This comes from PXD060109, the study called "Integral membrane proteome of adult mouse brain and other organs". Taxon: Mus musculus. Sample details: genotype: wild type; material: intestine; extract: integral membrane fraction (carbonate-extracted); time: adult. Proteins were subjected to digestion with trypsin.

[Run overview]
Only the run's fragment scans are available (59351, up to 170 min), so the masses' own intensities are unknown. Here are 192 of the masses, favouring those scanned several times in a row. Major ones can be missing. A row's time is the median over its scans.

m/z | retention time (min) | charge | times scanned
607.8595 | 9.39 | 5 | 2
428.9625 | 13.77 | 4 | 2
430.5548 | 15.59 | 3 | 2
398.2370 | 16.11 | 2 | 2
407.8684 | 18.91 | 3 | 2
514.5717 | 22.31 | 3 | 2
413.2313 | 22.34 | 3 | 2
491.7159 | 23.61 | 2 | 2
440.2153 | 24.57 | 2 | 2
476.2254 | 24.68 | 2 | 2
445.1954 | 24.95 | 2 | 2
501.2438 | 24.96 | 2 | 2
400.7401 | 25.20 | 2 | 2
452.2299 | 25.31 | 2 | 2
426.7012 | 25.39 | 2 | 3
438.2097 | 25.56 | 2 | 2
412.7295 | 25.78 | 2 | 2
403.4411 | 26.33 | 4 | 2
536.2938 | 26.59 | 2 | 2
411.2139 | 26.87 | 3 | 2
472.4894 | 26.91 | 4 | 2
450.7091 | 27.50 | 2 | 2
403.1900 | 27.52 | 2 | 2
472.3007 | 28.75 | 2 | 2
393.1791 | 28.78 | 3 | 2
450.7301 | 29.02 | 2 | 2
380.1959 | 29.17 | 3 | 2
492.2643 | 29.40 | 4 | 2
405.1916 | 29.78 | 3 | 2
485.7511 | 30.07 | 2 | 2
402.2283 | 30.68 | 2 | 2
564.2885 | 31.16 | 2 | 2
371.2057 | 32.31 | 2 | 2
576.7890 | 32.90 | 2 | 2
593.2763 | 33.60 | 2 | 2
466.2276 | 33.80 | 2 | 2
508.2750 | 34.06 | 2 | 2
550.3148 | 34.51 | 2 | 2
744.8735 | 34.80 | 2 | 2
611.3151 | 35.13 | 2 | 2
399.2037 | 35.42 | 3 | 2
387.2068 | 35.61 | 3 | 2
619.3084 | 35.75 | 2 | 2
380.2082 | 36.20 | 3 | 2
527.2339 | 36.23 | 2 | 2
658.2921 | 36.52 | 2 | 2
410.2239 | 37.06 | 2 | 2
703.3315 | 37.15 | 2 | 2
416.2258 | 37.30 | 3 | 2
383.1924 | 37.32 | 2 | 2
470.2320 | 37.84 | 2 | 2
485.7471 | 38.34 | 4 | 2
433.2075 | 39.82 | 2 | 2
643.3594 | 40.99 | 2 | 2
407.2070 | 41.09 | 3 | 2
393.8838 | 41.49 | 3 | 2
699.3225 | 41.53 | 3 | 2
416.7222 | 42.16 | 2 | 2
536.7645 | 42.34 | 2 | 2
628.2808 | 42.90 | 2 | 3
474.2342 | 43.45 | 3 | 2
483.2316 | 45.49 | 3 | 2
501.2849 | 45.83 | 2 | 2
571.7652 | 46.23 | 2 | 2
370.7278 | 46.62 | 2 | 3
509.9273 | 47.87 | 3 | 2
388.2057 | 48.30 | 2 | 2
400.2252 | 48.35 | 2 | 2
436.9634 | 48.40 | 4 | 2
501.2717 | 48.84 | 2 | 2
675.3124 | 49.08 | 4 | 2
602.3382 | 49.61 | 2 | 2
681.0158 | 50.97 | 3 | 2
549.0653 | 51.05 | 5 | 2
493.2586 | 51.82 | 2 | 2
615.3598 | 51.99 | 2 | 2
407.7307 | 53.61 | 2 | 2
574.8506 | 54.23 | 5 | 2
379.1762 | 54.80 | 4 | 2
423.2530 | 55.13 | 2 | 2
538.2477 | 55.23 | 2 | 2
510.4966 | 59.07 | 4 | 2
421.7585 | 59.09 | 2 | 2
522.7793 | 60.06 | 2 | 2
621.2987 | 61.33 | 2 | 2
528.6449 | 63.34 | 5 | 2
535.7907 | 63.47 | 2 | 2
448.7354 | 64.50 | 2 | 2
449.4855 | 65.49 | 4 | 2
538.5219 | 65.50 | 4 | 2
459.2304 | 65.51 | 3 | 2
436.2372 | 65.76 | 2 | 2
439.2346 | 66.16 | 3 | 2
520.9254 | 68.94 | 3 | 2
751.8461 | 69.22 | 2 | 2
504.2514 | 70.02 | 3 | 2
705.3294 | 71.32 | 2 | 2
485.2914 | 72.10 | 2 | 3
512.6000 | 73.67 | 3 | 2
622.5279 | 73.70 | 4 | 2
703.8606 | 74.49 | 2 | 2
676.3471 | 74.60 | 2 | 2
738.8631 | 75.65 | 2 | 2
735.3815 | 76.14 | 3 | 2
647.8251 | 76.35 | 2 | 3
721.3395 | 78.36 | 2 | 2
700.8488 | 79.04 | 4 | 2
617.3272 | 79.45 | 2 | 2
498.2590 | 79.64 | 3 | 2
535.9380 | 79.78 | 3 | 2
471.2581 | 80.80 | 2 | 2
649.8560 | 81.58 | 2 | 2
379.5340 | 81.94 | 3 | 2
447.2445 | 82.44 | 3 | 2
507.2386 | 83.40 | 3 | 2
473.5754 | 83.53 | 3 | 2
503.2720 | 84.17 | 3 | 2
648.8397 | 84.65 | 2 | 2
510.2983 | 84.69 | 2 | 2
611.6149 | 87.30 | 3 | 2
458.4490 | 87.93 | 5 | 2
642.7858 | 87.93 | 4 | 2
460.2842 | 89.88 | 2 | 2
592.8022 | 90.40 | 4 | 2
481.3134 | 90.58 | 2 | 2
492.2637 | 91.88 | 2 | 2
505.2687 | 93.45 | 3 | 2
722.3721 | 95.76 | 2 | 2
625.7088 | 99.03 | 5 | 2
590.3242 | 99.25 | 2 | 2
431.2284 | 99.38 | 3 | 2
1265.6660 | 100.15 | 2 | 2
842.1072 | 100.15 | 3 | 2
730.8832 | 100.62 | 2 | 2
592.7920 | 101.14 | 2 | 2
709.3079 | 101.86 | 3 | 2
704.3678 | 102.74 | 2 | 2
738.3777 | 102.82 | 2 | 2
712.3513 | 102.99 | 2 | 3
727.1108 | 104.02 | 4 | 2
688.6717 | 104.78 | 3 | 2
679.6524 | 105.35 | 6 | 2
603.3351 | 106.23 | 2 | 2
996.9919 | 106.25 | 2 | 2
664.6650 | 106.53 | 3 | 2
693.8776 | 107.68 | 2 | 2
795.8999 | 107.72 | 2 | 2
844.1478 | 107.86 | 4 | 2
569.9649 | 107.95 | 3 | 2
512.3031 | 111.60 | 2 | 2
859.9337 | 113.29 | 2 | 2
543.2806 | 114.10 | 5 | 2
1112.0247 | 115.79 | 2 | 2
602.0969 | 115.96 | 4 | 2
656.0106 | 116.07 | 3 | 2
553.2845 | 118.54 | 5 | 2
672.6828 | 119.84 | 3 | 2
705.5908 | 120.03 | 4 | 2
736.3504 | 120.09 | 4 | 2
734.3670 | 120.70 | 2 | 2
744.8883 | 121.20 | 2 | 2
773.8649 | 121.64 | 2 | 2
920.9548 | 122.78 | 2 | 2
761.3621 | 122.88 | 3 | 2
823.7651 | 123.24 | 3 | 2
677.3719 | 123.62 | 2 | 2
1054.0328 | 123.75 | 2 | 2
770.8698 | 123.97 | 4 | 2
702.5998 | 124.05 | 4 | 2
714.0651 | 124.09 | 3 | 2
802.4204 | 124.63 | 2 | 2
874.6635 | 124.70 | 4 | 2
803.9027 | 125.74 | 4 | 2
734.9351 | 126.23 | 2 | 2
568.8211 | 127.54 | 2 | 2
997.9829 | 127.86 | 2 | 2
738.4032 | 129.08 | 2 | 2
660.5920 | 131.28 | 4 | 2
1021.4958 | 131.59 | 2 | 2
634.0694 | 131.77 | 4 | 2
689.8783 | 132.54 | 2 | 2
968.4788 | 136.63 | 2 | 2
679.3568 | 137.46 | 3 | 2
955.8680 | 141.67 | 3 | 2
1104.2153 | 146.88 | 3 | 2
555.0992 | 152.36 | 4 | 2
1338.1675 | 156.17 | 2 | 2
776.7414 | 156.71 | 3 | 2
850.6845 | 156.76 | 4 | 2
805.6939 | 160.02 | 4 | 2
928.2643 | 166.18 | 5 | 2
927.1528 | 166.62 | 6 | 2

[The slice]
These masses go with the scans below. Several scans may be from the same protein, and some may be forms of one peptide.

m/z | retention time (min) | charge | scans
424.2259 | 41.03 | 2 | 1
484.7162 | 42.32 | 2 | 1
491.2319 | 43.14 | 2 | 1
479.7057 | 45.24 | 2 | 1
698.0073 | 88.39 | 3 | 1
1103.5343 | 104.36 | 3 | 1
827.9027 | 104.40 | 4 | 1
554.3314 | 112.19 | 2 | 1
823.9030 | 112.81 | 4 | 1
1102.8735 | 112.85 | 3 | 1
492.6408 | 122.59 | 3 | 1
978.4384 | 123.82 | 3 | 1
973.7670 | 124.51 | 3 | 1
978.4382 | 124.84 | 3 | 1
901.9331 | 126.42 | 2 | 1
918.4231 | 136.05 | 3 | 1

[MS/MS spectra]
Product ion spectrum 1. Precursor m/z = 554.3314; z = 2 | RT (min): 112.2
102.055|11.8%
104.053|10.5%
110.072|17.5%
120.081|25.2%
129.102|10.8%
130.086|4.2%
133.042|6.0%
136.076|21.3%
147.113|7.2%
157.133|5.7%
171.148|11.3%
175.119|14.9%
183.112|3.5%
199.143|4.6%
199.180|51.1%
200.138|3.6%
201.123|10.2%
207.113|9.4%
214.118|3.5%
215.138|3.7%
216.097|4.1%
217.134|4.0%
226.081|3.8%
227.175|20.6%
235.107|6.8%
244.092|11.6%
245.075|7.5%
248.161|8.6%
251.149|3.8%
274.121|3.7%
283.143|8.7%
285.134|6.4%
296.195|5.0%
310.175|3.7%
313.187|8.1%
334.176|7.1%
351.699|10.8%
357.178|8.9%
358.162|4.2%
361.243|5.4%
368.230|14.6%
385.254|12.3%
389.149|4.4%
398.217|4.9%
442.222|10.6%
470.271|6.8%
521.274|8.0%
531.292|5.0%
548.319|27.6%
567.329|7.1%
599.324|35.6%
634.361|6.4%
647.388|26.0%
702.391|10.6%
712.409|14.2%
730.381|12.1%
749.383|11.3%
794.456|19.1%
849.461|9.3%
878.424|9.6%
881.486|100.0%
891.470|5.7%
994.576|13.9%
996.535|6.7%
Likeliest peptide: ILSFVYPIR
Conf.: 99%
Interpreted peaks: 881.49 y7+, 199.18 a2+, 548.32 y4+, 647.39 y5+, 120.08 imm. F, 136.08 imm. Y, 227.18 b2+, 794.46 y6+, 175.12 y1+, 368.23 y3-NH3+, 994.58 y8+, 385.25 y3+, 201.12 int. LS, 207.11 int. SF-CO, 334.18 int. SFV, 235.11 int. SF, 296.20 b3-H2O+, 531.29 y4-NH3+, 183.11 int. LS-H2O

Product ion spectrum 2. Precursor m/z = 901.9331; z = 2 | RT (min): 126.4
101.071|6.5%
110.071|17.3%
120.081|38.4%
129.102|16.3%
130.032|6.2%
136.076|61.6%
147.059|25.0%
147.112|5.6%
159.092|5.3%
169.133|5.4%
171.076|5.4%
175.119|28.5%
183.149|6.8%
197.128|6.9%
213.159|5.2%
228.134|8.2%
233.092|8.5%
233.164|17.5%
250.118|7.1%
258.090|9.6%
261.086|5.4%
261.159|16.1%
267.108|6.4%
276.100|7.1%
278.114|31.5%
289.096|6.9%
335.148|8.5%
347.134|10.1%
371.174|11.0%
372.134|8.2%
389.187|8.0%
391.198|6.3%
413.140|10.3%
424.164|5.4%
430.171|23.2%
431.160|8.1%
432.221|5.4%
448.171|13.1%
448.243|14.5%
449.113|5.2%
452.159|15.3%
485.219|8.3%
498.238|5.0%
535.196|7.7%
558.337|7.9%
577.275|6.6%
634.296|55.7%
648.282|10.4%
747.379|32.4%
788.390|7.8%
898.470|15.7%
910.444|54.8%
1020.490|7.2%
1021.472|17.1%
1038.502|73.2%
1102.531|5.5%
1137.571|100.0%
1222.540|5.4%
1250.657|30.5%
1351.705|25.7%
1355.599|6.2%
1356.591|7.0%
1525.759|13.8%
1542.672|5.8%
Likeliest peptide: YNC(pam)TIVQYIGELC(cam)R
Conf.: 90%
Interpreted peaks: 1137.57 y9+, 1038.50 y8+, 136.08 imm. Y, 634.30 y5+, 910.44 y7+, 747.38 y6+, 278.11 b2+, 1250.66 y10+, 175.12 y1+, 1351.71 y11+, 1021.47 y8-NH3+, 452.16 b3+, 1525.76 y12+, 371.17 int. C(pam)TI-H2O, 648.28 b5-H2O+, 258.09 int. C(pam)T-H2O, 335.15 y2+, 228.13 int. VQ, 389.19 int. C(pam)TI, 535.20 b4-H2O+, 1020.49 y8-H2O+, 276.10 int. C(pam)T, 250.12 a2+, 289.10 int. NC(pam), 577.28 y4+, 101.07 imm. Q, 391.20 int. VQY, 424.16 a3+, 261.09 b2-NH3+, 213.16 int. IV

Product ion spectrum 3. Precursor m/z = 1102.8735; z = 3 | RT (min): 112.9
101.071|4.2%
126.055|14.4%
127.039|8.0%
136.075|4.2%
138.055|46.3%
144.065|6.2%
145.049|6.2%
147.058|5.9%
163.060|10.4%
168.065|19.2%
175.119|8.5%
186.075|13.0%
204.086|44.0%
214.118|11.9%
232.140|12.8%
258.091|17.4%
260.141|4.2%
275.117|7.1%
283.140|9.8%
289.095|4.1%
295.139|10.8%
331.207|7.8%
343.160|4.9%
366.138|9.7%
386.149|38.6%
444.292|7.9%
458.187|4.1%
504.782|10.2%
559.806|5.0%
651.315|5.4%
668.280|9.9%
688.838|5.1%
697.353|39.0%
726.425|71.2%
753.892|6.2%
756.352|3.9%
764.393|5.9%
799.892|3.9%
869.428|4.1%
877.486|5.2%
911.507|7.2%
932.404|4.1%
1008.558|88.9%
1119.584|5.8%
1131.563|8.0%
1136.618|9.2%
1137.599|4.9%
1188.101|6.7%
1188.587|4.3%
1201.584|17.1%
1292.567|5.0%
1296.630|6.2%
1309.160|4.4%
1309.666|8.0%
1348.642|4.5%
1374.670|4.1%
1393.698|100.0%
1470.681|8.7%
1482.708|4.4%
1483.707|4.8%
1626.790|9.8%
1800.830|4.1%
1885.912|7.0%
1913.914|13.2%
Likeliest peptide: VNEDTMELIRGPDGVC(pam)IPC(cam)QPGQPGQLVGR
Conf.: 75%
Interpreted peaks: 1393.70 y13+, 1008.56 y10+, 726.43 y7+, 697.35 y13++, 386.15 int. PC(cam)Q, 258.09 int. PC(cam), 1201.58 b10+, 1913.91 b17+, 232.14 y2+, 214.12 b2+, 504.78 y10++, 668.28 int. PC(cam)QPGQ, 283.14 int. QPG, 1626.79 b15+, 1136.62 y11+, 1470.68 b13+, 175.12 y1+, 1309.67 y24++ isotope, 1131.56 y21++, 444.29 y4+, 331.21 y3+, 911.51 y9+, 1885.91 a17+, 1188.10 y22++, 753.89 y14++, 1296.63 y12+, 1119.58 y11-NH3+, 688.84 y13-NH3++, 343.16 b3+, 1482.71 y27++, 1309.16 y24++, 101.07 imm. Q, 289.10 int. C(cam)Q, 1374.67 y25++, 1800.83 b16+, 932.40 b8+, 458.19 b4+

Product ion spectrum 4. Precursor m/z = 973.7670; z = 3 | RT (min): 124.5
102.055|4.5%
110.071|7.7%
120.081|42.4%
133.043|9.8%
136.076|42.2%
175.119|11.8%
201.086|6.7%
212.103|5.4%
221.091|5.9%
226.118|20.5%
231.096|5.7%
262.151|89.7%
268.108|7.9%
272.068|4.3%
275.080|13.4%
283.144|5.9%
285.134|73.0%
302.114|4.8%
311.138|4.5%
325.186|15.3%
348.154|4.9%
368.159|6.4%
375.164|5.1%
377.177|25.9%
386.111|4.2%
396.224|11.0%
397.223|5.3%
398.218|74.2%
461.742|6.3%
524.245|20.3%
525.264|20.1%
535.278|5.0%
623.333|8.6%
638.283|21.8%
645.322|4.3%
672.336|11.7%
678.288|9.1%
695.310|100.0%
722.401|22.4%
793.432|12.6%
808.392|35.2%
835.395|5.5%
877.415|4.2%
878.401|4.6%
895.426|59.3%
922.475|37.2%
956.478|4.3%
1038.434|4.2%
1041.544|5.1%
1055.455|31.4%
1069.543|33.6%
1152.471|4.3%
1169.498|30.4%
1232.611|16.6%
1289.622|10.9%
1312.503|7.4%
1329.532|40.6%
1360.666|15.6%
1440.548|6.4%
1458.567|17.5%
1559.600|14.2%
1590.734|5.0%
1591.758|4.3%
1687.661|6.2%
Likeliest peptide: FHIPQVAEFYGATEC(cam)NC(cam)SLGNFDSR
Conf.: 99%
Interpreted peaks: 695.31 y6+, 262.15 y2+, 398.22 b3+, 285.13 b2+, 895.43 y8+, 120.08 imm. F, 136.08 imm. Y, 1329.53 y11+, 922.48 b8+, 808.39 y7+, 1069.54 b9+, 1055.46 y9+, 1169.50 y10+, 377.18 y3+, 722.40 b6+, 638.28 y5+, 226.12 int. PQ, 524.25 y4+, 525.26 int. PQVAE, 1458.57 y12+, 1232.61 b10+, 1360.67 b12+, 325.19 int. PQV, 1559.60 y13+, 275.08 int. C(cam)N, 793.43 b7+, 175.12 y1+, 672.34 int. PQVAEF, 396.22 int. PQVA, 1289.62 b11+, 133.04 imm. C(cam), 678.29 y6-NH3+, 623.33 b5+, 110.07 imm. H, 1312.50 y11-NH3+, 201.09 int. AE, 368.16 int. FYG, 1440.55 y12-H2O+, 461.74 b8++, 1687.66 y15+, 221.09 int. YG, 231.10 int. TE, 397.22 b7++, 1041.54 a9+, 1590.73 b14+, 535.28 b9++, 348.15 y6++, 878.40 y8-NH3+, 311.14 y5-NH3++, 102.06 imm. E, 645.32 b11++, 1152.47 y10-NH3+, 1038.43 y9-NH3+, 877.42 y8-H2O+

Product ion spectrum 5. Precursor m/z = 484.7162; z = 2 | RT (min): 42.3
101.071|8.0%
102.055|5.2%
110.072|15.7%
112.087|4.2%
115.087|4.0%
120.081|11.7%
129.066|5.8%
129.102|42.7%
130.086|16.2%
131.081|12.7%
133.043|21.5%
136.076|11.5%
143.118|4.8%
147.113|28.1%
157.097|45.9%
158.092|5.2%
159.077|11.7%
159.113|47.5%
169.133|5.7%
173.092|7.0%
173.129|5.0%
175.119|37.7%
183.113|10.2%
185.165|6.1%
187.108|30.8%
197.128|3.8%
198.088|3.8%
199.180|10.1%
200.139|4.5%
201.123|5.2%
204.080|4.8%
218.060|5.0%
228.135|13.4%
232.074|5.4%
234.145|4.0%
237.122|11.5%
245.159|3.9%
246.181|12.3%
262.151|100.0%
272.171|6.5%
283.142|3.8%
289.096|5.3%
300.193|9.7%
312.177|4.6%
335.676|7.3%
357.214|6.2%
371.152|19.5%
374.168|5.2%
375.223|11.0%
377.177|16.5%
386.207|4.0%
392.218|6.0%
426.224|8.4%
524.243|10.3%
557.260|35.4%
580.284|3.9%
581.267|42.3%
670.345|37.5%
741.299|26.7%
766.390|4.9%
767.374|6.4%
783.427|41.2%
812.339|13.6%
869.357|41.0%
Likeliest peptide: VGAC(cam)GFN(deam)SR
Conf.: 99%
Interpreted peaks: 262.15 y2+, 157.10 b2+, 129.10 a2+, 581.27 y5+, 869.36 y8+, 175.12 y1+, 741.30 y6+, 133.04 imm. C(cam), 371.15 y6++, 377.18 y3+, 812.34 y7+, 228.14 b3+, 120.08 imm. F, 524.24 y4+, 101.07 int. GA-CO, 129.07 int. GA, 232.07 int. AC(cam), 289.10 int. GAC(cam), 158.09 y1-NH3+, 218.06 int. C(cam)G, 204.08 int. AC(cam)-CO, 200.14 a3+, 112.09 imm. R-NH3

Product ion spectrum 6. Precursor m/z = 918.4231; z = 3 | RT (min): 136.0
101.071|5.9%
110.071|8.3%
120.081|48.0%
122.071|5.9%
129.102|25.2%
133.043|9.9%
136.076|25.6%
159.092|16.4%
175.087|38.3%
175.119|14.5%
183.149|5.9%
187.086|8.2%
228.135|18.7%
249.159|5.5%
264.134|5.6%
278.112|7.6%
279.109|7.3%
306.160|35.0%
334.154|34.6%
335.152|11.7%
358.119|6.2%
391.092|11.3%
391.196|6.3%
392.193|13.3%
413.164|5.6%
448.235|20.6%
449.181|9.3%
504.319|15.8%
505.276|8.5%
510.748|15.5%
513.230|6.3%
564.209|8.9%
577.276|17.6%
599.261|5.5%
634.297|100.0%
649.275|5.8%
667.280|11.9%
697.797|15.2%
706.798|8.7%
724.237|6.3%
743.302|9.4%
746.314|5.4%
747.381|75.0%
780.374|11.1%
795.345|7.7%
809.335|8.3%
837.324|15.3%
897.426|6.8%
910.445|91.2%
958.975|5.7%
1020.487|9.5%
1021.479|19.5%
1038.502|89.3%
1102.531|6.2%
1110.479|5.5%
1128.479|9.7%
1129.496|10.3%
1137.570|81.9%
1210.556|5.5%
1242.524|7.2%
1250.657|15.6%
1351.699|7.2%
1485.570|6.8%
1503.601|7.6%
Compared with scan 2, this peptide measures about 950.40 Da heavier. Shared peaks include that scan's y4+, y5+, y6+, y7+, y8+, y9+, y10+ and y11+.
Likeliest peptide: FWDDC(cam)IKYNC(cam)TIVQYIGELC(cam)R
Conf.: 99%
Interpreted peaks: 634.30 y5+, 910.45 y7+, 1038.50 y8+, 1137.57 y9+, 747.38 y6+, 120.08 imm. F, 306.16 a2+, 334.15 b2+, 136.08 imm. Y, 448.24 y3+, 1021.48 y8-NH3+, 228.14 int. VQ, 577.28 y4+, 159.09 imm. W, 1250.66 y10+, 510.75 y8-H2O++, 837.32 b6+, 175.12 y1+, 335.15 y2+, 391.09 int. DDC(cam), 133.04 imm. C(cam), 1128.48 b8+, 1020.49 y8-H2O+, 743.30 b11-H2O++, 449.18 b3+, 564.21 b4+, 1503.60 b11+, 278.11 int. YN, 1351.70 y11+, 1242.52 b9+, 391.20 int. VQY, 724.24 b5+, 101.07 imm. Q, 958.98 y15++, 1110.48 b8-H2O+, 1210.56 y19++

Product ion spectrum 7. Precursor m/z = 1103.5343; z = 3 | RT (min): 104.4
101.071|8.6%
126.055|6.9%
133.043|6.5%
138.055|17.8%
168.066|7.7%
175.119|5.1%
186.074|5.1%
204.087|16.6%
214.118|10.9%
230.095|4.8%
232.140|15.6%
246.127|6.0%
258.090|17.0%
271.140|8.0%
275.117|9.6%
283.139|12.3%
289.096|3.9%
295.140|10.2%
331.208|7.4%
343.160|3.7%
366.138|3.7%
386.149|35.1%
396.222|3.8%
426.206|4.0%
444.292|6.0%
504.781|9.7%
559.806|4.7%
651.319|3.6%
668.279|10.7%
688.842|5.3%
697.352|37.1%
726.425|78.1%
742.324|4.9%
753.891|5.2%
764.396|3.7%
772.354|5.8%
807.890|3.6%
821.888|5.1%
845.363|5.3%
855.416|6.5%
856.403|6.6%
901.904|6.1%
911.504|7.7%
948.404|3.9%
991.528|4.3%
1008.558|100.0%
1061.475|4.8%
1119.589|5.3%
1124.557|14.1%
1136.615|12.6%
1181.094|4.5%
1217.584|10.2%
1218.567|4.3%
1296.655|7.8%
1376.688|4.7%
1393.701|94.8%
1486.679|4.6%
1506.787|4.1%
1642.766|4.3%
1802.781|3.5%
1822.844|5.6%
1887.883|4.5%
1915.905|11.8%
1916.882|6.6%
Likeliest peptide: VNEDTM(ox)ELIRGPDGVC(cam)IPC(cam)QPGQPGQLVGR
Conf.: 99%
Interpreted peaks: 1008.56 y10+, 1393.70 y13+, 726.43 y7+, 697.35 y13++, 386.15 int. PC(cam)Q, 258.09 int. PC(cam), 232.14 y2+, 1124.56 y21++, 1136.62 y11+, 283.14 int. QPG, 214.12 b2+, 668.28 int. PC(cam)QPGQ, 1217.58 b10+, 504.78 y10++, 101.07 imm. Q, 1296.66 y12+, 911.50 y9+, 331.21 y3+, 133.04 imm. C(cam), 901.90 b16++, 444.29 y4+, 772.35 b14++, 688.84 y13-NH3++, 1119.59 y11-NH3+, 753.89 y14++, 821.89 b15++, 175.12 y1+, 230.10 int. PC(cam)-CO, 1061.48 b9+, 1486.68 b13+, 1181.09 y22++, 991.53 y10-NH3+, 1642.77 b15+, 1506.79 y14+, 426.21 int. RGPD, 948.40 b8+, 289.10 int. C(cam)Q, 396.22 int. PGQL, 343.16 b3+

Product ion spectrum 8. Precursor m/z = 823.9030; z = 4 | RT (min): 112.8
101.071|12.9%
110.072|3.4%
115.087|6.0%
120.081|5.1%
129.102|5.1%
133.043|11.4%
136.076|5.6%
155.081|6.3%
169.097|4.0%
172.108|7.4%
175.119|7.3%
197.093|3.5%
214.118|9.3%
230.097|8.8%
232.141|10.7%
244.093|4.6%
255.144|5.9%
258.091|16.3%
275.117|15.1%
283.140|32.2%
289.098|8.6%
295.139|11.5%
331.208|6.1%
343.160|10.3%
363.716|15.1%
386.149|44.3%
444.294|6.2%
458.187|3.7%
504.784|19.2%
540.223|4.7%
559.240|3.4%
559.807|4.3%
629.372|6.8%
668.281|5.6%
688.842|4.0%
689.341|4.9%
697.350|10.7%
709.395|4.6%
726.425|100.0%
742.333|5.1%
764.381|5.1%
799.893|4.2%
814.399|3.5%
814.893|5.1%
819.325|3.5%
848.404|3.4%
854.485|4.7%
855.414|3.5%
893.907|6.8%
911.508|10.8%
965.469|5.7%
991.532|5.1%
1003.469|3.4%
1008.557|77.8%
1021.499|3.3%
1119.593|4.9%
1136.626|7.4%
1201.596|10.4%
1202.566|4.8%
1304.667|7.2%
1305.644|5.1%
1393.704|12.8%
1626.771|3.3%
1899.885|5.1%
Against scan 7, this peptide measures about 16.00 Da lighter. Shared peaks include scan 7's y4+, y7+, y9+, y10+, y10++, y11+, y13+ and y13++. Moved by the same mass, divided by the ion's charge: that scan's b10+ to 1201.60, b15+ to 1626.77, b16++ to 893.91.
Likeliest peptide: VNEDTMELIRGPDGVC(cam)IPC(cam)QPGQPGQLVGR
Conf.: 99%
Interpreted peaks: 726.43 y7+, 1008.56 y10+, 386.15 int. PC(cam)Q, 283.14 int. QPG, 504.78 y10++, 258.09 int. PC(cam), 363.72 y7++, 101.07 imm. Q, 1393.70 y13+, 133.04 imm. C(cam), 911.51 y9+, 232.14 y2+, 697.35 y13++, 1201.60 b10+, 343.16 b3+, 214.12 b2+, 230.10 int. PC(cam)-CO, 289.10 int. C(cam)Q, 1136.63 y11+, 175.12 y1+, 893.91 b16++, 629.37 y6+, 155.08 int. GP, 444.29 y4+, 331.21 y3+, 668.28 int. PC(cam)QPGQ, 991.53 y10-NH3+, 1899.89 b17+, 1119.59 y11-NH3+, 689.34 y13-NH3++ isotope, 854.49 y8+, 540.22 int. PC(cam)QPG, 244.09 int. NE, 709.40 y7-NH3+, 688.84 y13-NH3++, 458.19 b4+, 819.33 b7+, 197.09 b2-NH3+, 559.24 b5+, 1626.77 b15+

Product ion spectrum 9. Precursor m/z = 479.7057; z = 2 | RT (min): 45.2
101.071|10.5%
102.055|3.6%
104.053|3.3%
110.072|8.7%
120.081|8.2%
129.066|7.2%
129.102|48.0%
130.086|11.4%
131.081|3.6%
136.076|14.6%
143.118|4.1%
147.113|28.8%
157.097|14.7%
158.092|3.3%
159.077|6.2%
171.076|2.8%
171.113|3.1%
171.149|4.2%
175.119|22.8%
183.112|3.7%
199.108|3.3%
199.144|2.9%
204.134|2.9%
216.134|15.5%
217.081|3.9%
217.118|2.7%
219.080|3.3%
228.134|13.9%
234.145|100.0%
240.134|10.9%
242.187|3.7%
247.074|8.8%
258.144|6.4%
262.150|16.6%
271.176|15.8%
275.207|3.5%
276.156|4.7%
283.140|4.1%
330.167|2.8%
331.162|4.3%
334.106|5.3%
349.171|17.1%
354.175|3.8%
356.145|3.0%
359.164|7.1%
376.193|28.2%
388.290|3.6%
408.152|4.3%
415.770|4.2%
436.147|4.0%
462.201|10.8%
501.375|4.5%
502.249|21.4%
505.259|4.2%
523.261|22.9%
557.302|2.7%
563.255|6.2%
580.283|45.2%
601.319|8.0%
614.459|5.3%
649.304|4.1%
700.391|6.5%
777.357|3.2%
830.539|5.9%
Against scan 5, the neutral mass is about 10.02 Da lighter. Recurring here: scan 5's b2+, b3+, y1+ and y2+.
Likeliest peptide: VGAC(triox)GFNSR
Conf.: 90%
Interpreted peaks: 129.10 a2+, 580.28 y5+, 376.19 y3+, 523.26 y4+, 175.12 y1+, 262.15 y2+, 157.10 b2+, 228.13 b3+, 120.08 imm. F, 359.16 y3-NH3+, 563.26 y5-NH3+, 408.15 a5+, 436.15 b5+, 158.09 y1-NH3+

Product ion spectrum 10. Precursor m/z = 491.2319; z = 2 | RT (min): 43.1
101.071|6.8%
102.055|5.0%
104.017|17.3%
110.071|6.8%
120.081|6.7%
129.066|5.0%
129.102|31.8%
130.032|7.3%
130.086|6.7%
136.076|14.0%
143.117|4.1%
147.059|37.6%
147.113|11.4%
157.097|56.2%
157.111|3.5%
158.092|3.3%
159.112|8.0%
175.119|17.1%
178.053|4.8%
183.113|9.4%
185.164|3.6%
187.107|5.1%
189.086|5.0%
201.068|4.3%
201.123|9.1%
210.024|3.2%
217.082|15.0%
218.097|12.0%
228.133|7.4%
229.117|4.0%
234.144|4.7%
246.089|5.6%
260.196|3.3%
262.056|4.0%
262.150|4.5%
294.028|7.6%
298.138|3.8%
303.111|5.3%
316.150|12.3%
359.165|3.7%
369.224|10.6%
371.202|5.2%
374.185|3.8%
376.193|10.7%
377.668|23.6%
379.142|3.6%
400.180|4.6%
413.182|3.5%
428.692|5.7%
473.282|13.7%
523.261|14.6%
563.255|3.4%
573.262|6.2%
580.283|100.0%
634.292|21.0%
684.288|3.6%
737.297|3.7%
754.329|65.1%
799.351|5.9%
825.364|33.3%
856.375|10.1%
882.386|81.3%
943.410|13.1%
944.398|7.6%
Compared with scan 5, the neutral mass is about 13.03 Da heavier. Shared peaks include that scan's b2+, b3+, y1+ and y2+. Moved by the same mass, divided by the ion's charge: that scan's y6+ to 754.33, y6++ to 377.67, y7+ to 825.36, y8+ to 882.39.
Likeliest peptide: VGAC(pam)GFNSR
Conf.: 90%
Interpreted peaks: 580.28 y5+, 882.39 y8+, 754.33 y6+, 157.10 b2+, 825.36 y7+, 129.10 a2+, 377.67 y6++, 175.12 y1+, 523.26 y4+, 218.10 int. AC(pam)-CO, 376.19 y3+, 228.13 b3+, 101.07 int. GA-CO, 120.08 imm. F, 246.09 int. AC(pam), 303.11 int. GAC(pam), 129.07 int. GA, 262.15 y2+, 737.30 y6-NH3+, 359.17 y3-NH3+, 379.14 int. C(pam)GF, 413.18 y7++, 563.26 y5-NH3+, 158.09 y1-NH3+

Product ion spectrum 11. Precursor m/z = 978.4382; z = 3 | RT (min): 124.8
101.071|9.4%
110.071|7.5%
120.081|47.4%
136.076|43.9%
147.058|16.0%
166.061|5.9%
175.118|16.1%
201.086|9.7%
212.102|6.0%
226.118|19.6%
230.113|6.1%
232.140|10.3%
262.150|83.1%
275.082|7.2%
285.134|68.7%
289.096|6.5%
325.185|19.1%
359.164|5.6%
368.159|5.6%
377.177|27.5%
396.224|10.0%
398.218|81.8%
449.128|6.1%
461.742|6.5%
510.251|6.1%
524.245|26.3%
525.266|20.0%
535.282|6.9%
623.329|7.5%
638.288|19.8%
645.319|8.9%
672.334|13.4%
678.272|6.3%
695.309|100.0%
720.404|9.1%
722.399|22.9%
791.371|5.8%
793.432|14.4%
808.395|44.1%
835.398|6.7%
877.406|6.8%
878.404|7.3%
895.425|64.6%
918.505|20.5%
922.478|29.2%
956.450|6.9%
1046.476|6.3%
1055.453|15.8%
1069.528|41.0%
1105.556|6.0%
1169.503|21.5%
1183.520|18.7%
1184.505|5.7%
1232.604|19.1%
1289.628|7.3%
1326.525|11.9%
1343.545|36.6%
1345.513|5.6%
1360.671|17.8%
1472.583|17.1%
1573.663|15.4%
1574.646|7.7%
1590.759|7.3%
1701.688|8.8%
Against scan 4, this peptide measures about 14.01 Da heavier. The peaks in common include scan 4's y3+, y4+, y5+, y6+, y7+, y8+, y9+ and y10+. Moved by the same mass: that scan's y11+ to 1343.55, y12+ to 1472.58, y15+ to 1701.69.
Likeliest peptide: FHIPQVAEFYGATEC(pam)NC(cam)SLGNFDSR
Conf.: 90%
Interpreted peaks: 695.31 y6+, 262.15 y2+, 398.22 b3+, 285.13 b2+, 895.43 y8+, 120.08 imm. F, 808.40 y7+, 136.08 imm. Y, 1343.55 y11+, 922.48 b8+, 377.18 y3+, 524.25 y4+, 722.40 b6+, 1169.50 y10+, 525.27 int. PQVAE, 638.29 y5+, 226.12 int. PQ, 325.19 int. PQV, 1232.60 b10+, 1360.67 b12+, 1472.58 y12+, 175.12 y1+, 1055.45 y9+, 793.43 b7+, 672.33 int. PQVAEF, 1326.53 y11-NH3+, 396.22 int. PQVA, 201.09 int. AE, 101.07 imm. Q, 645.32 b11++, 1701.69 y15+, 110.07 imm. H, 623.33 b5+, 1289.63 b11+, 1590.76 b14+, 878.40 y8-NH3+, 275.08 int. NC(cam), 535.28 b9++, 877.41 y8-H2O+, 461.74 b8++, 289.10 int. C(pam)N, 230.11 int. GAT, 449.13 int. C(pam)NC(cam), 212.10 int. GAT-H2O, 791.37 y7-NH3+, 368.16 int. FYG, 359.16 y3-H2O+

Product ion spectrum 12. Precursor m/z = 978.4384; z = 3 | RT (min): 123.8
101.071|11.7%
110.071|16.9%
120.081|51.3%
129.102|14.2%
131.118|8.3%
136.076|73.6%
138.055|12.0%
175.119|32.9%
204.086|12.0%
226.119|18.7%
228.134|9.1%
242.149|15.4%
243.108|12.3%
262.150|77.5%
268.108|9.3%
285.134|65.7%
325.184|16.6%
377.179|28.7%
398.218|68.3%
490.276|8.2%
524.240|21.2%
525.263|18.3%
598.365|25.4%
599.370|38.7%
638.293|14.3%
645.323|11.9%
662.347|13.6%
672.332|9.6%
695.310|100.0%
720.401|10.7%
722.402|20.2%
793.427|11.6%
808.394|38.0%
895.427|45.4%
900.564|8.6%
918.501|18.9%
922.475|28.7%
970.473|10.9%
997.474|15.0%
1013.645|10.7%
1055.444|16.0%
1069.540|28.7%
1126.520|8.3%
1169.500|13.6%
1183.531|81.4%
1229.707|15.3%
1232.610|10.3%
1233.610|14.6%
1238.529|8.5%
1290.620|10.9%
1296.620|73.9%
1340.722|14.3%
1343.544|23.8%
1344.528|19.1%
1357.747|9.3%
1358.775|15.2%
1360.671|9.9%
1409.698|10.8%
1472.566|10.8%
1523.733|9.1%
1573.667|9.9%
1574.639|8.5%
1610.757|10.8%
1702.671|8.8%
Same precursor as scan 11. The peaks in common include scan 11's y5+, y6+, y7+, y8+, y9+, y10+, y11+ and y12+.
Likeliest peptide: FHIPQVAEFYGATEC(pam)NC(cam)SLGNFDSR
Conf.: 90%
Interpreted peaks: 695.31 y6+, 262.15 y2+, 136.08 imm. Y, 398.22 b3+, 285.13 b2+, 120.08 imm. F, 895.43 y8+, 808.39 y7+, 175.12 y1+, 377.18 y3+, 922.48 b8+, 1069.54 b9+, 1343.54 y11+, 524.24 y4+, 722.40 b6+, 226.12 int. PQ, 525.26 int. PQVAE, 110.07 imm. H, 325.18 int. PQV, 1055.44 y9+, 1233.61 b10+ isotope, 638.29 y5+, 1169.50 y10+, 645.32 b11++, 101.07 imm. Q, 793.43 b7+, 1472.57 y12+, 1232.61 b10+, 1360.67 b12+, 672.33 b12-NH3++, 228.13 int. QV

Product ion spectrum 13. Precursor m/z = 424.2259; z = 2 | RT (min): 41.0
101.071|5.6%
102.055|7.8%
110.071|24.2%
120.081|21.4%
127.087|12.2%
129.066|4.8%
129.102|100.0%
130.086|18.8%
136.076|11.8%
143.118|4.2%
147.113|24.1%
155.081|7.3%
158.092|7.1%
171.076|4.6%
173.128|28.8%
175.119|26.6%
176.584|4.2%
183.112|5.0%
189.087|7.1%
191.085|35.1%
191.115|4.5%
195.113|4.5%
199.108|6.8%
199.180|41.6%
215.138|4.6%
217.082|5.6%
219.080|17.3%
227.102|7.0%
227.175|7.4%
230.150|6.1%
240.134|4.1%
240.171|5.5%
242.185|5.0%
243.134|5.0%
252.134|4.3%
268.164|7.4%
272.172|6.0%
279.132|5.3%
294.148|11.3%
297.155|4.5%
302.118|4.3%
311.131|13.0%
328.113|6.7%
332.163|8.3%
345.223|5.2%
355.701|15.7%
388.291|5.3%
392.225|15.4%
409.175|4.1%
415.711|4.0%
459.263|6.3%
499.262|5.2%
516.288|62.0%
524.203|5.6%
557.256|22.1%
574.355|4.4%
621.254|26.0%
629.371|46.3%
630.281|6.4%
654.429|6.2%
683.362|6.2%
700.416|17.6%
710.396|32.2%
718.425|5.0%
Likeliest peptide: M(ox)ALGNGLR
Conf.: 99%
Interpreted peaks: 516.29 y5+, 629.37 y6+, 191.09 a2+, 175.12 y1+, 700.42 y7+, 219.08 b2+, 392.23 p-CH4SO++, 332.16 b3+, 268.16 b3-CH4SO+, 155.08 b2-CH4SO+, 158.09 y1-NH3+, 459.26 y4+, 345.22 y3+, 499.26 y5-NH3+, 415.71 p-NH3++

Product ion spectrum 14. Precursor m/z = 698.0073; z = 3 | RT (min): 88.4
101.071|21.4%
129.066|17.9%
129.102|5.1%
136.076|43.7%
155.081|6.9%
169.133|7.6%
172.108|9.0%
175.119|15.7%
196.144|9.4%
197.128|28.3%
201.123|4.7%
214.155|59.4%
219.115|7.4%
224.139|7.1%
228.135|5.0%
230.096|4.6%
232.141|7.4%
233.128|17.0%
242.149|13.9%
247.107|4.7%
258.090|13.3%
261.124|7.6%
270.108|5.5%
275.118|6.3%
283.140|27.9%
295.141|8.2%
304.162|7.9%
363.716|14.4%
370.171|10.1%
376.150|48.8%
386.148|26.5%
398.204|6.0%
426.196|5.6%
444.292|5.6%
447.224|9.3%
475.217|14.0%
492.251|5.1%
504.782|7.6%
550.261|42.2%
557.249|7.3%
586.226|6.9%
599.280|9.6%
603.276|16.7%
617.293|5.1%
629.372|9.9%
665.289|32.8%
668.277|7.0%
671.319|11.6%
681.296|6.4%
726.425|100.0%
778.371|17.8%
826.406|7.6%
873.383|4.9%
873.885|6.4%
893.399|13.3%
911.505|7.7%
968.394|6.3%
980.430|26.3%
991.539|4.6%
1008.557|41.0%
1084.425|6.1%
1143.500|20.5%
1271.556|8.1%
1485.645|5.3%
Against scan 8, the neutral mass is about 1200.58 Da lighter. The peaks in common include scan 8's y2+, y4+, y6+, y7+, y7++, y9+, y10+ and y10++. Shifted by that mass: that scan's b15+ to 426.20 (b5+ here).
Likeliest peptide: GPDGVC(cam)IPC(cam)QPGQPGQLVGR
Conf.: 99%
Interpreted peaks: 726.43 y7+, 1008.56 y10+, 283.14 int. QPG, 386.15 int. PC(cam)Q, 101.07 imm. Q, 175.12 y1+, 363.72 y7++, 629.37 y6+, 911.51 y9+, 504.78 y10++, 232.14 y2+, 668.28 int. PC(cam)QPGQ, 586.23 b6+, 155.08 b2+, 681.30 b7-H2O+, 398.20 a5+, 444.29 y4+, 426.20 b5+, 270.11 b3+, 991.54 y10-NH3+

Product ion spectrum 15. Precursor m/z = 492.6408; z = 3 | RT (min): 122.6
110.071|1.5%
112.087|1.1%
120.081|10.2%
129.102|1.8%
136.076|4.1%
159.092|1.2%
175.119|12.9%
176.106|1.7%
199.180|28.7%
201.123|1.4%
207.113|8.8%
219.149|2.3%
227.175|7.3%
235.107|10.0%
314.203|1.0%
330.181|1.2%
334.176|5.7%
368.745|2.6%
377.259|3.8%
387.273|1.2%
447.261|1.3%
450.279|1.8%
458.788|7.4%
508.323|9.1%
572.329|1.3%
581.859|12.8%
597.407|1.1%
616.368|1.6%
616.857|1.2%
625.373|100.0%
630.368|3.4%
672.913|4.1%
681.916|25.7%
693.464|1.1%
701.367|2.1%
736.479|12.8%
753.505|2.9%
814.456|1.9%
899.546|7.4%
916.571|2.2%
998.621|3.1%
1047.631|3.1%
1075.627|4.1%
Against scan 1, the neutral mass is about 368.25 Da heavier. Shared peaks include that scan's b2+ and y1+. Shifted by that mass: scan 1's y3+ to 753.51 (y6+ here), y4+ to 916.57 (y7+ here).
Likeliest peptide: ILSFVYPIRLVR
Conf.: 99%
Interpreted peaks: 625.37 y10++, 199.18 a2+, 681.92 y11++, 175.12 y1+, 581.86 y9++, 736.48 y6-NH3+, 120.08 imm. F, 235.11 int. SF, 508.32 y8++, 207.11 int. SF-CO, 458.79 y7++, 899.55 y7-NH3+, 227.18 b2+, 334.18 int. SFV, 136.08 imm. Y, 672.91 y11-H2O++, 377.26 y6++, 998.62 y8-NH3+, 753.51 y6+, 368.75 y6-NH3++, 916.57 y7+, 450.28 y7-NH3++, 616.37 y10-H2O++, 201.12 int. LS, 447.26 int. LSFV, 616.86 y10-NH3++, 387.27 y3+, 112.09 imm. R-NH3, 314.20 b3+

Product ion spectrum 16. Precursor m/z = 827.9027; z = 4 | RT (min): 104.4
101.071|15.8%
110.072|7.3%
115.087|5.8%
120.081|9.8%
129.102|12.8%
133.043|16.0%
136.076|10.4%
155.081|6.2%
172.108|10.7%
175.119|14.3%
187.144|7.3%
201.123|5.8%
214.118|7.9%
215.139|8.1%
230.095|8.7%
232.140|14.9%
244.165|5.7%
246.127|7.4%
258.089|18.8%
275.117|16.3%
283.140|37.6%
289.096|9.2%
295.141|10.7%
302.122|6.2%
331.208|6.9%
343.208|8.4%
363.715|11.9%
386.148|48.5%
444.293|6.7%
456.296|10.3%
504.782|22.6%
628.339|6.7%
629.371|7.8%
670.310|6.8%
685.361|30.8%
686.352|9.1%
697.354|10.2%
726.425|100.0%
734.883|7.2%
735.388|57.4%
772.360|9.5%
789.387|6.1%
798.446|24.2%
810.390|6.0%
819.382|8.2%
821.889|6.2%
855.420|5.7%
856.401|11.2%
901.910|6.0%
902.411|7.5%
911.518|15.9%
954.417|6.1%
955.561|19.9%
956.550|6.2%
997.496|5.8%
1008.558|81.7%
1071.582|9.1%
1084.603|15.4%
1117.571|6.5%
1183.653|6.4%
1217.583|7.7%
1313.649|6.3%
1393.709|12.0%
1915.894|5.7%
The same neutral mass as scan 7, in a different charge state and at about the same time. The peaks in common include that scan's y2+, y3+, y4+, y7+, y10+, y10++, y13+ and y13++.
Likeliest peptide: VNEDTM(ox)ELIRGPDGVC(cam)IPC(cam)QPGQPGQLVGR
Conf.: 90%
Interpreted peaks: 726.43 y7+, 1008.56 y10+, 386.15 int. PC(cam)Q, 283.14 int. QPG, 504.78 y10++, 133.04 imm. C(cam), 101.07 imm. Q, 232.14 y2+, 175.12 y1+, 1393.71 y13+, 363.72 y7++, 697.35 y13++, 772.36 b14++, 214.12 b2+, 629.37 y6+, 1217.58 b10+, 902.41 b16++ isotope, 331.21 y3+, 444.29 y4+, 821.89 b15++, 901.91 b16++, 1915.89 b17+

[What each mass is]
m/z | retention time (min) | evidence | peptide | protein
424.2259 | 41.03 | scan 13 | M(ox)ALGNGLR | Slc27a4
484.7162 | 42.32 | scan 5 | VGAC(cam)GFN(deam)SR | Slc27a4
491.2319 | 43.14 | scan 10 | VGAC(pam)GFNSR | Slc27a4
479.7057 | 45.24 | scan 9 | VGAC(triox)GFNSR | Slc27a4
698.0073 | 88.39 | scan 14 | GPDGVC(cam)IPC(cam)QPGQPGQLVGR | Slc27a4
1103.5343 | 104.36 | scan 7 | VNEDTM(ox)ELIRGPDGVC(cam)IPC(cam)QPGQPGQLVGR | Slc27a4
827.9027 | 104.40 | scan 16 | VNEDTM(ox)ELIRGPDGVC(cam)IPC(cam)QPGQPGQLVGR | Slc27a4
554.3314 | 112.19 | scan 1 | ILSFVYPIR | Slc27a4
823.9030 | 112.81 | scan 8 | VNEDTMELIRGPDGVC(cam)IPC(cam)QPGQPGQLVGR | Slc27a4
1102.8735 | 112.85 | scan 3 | VNEDTMELIRGPDGVC(pam)IPC(cam)QPGQPGQLVGR (uncertain) | Slc27a4, if the peptide is right
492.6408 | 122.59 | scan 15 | ILSFVYPIRLVR | Slc27a4
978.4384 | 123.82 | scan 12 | FHIPQVAEFYGATEC(pam)NC(cam)SLGNFDSR | Slc27a4
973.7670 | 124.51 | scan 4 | FHIPQVAEFYGATEC(cam)NC(cam)SLGNFDSR | Slc27a4
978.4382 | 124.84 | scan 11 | FHIPQVAEFYGATEC(pam)NC(cam)SLGNFDSR | Slc27a4
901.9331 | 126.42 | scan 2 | YNC(pam)TIVQYIGELC(cam)R | Slc27a4
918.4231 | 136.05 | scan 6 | FWDDC(cam)IKYNC(cam)TIVQYIGELC(cam)R | Slc27a4

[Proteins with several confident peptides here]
- Scans 1, 2, 4, 5, 6, 7, 8, 9, 10, 11, 12, 13, 14, 15 and 16: 9 peptides of Long-chain fatty acid transport protein 4 (Slc27a4, Q91VE0). These scans cover residues 319-339, 357-364 and 375-450 of its 643 residues. Scan 3 may belong here too.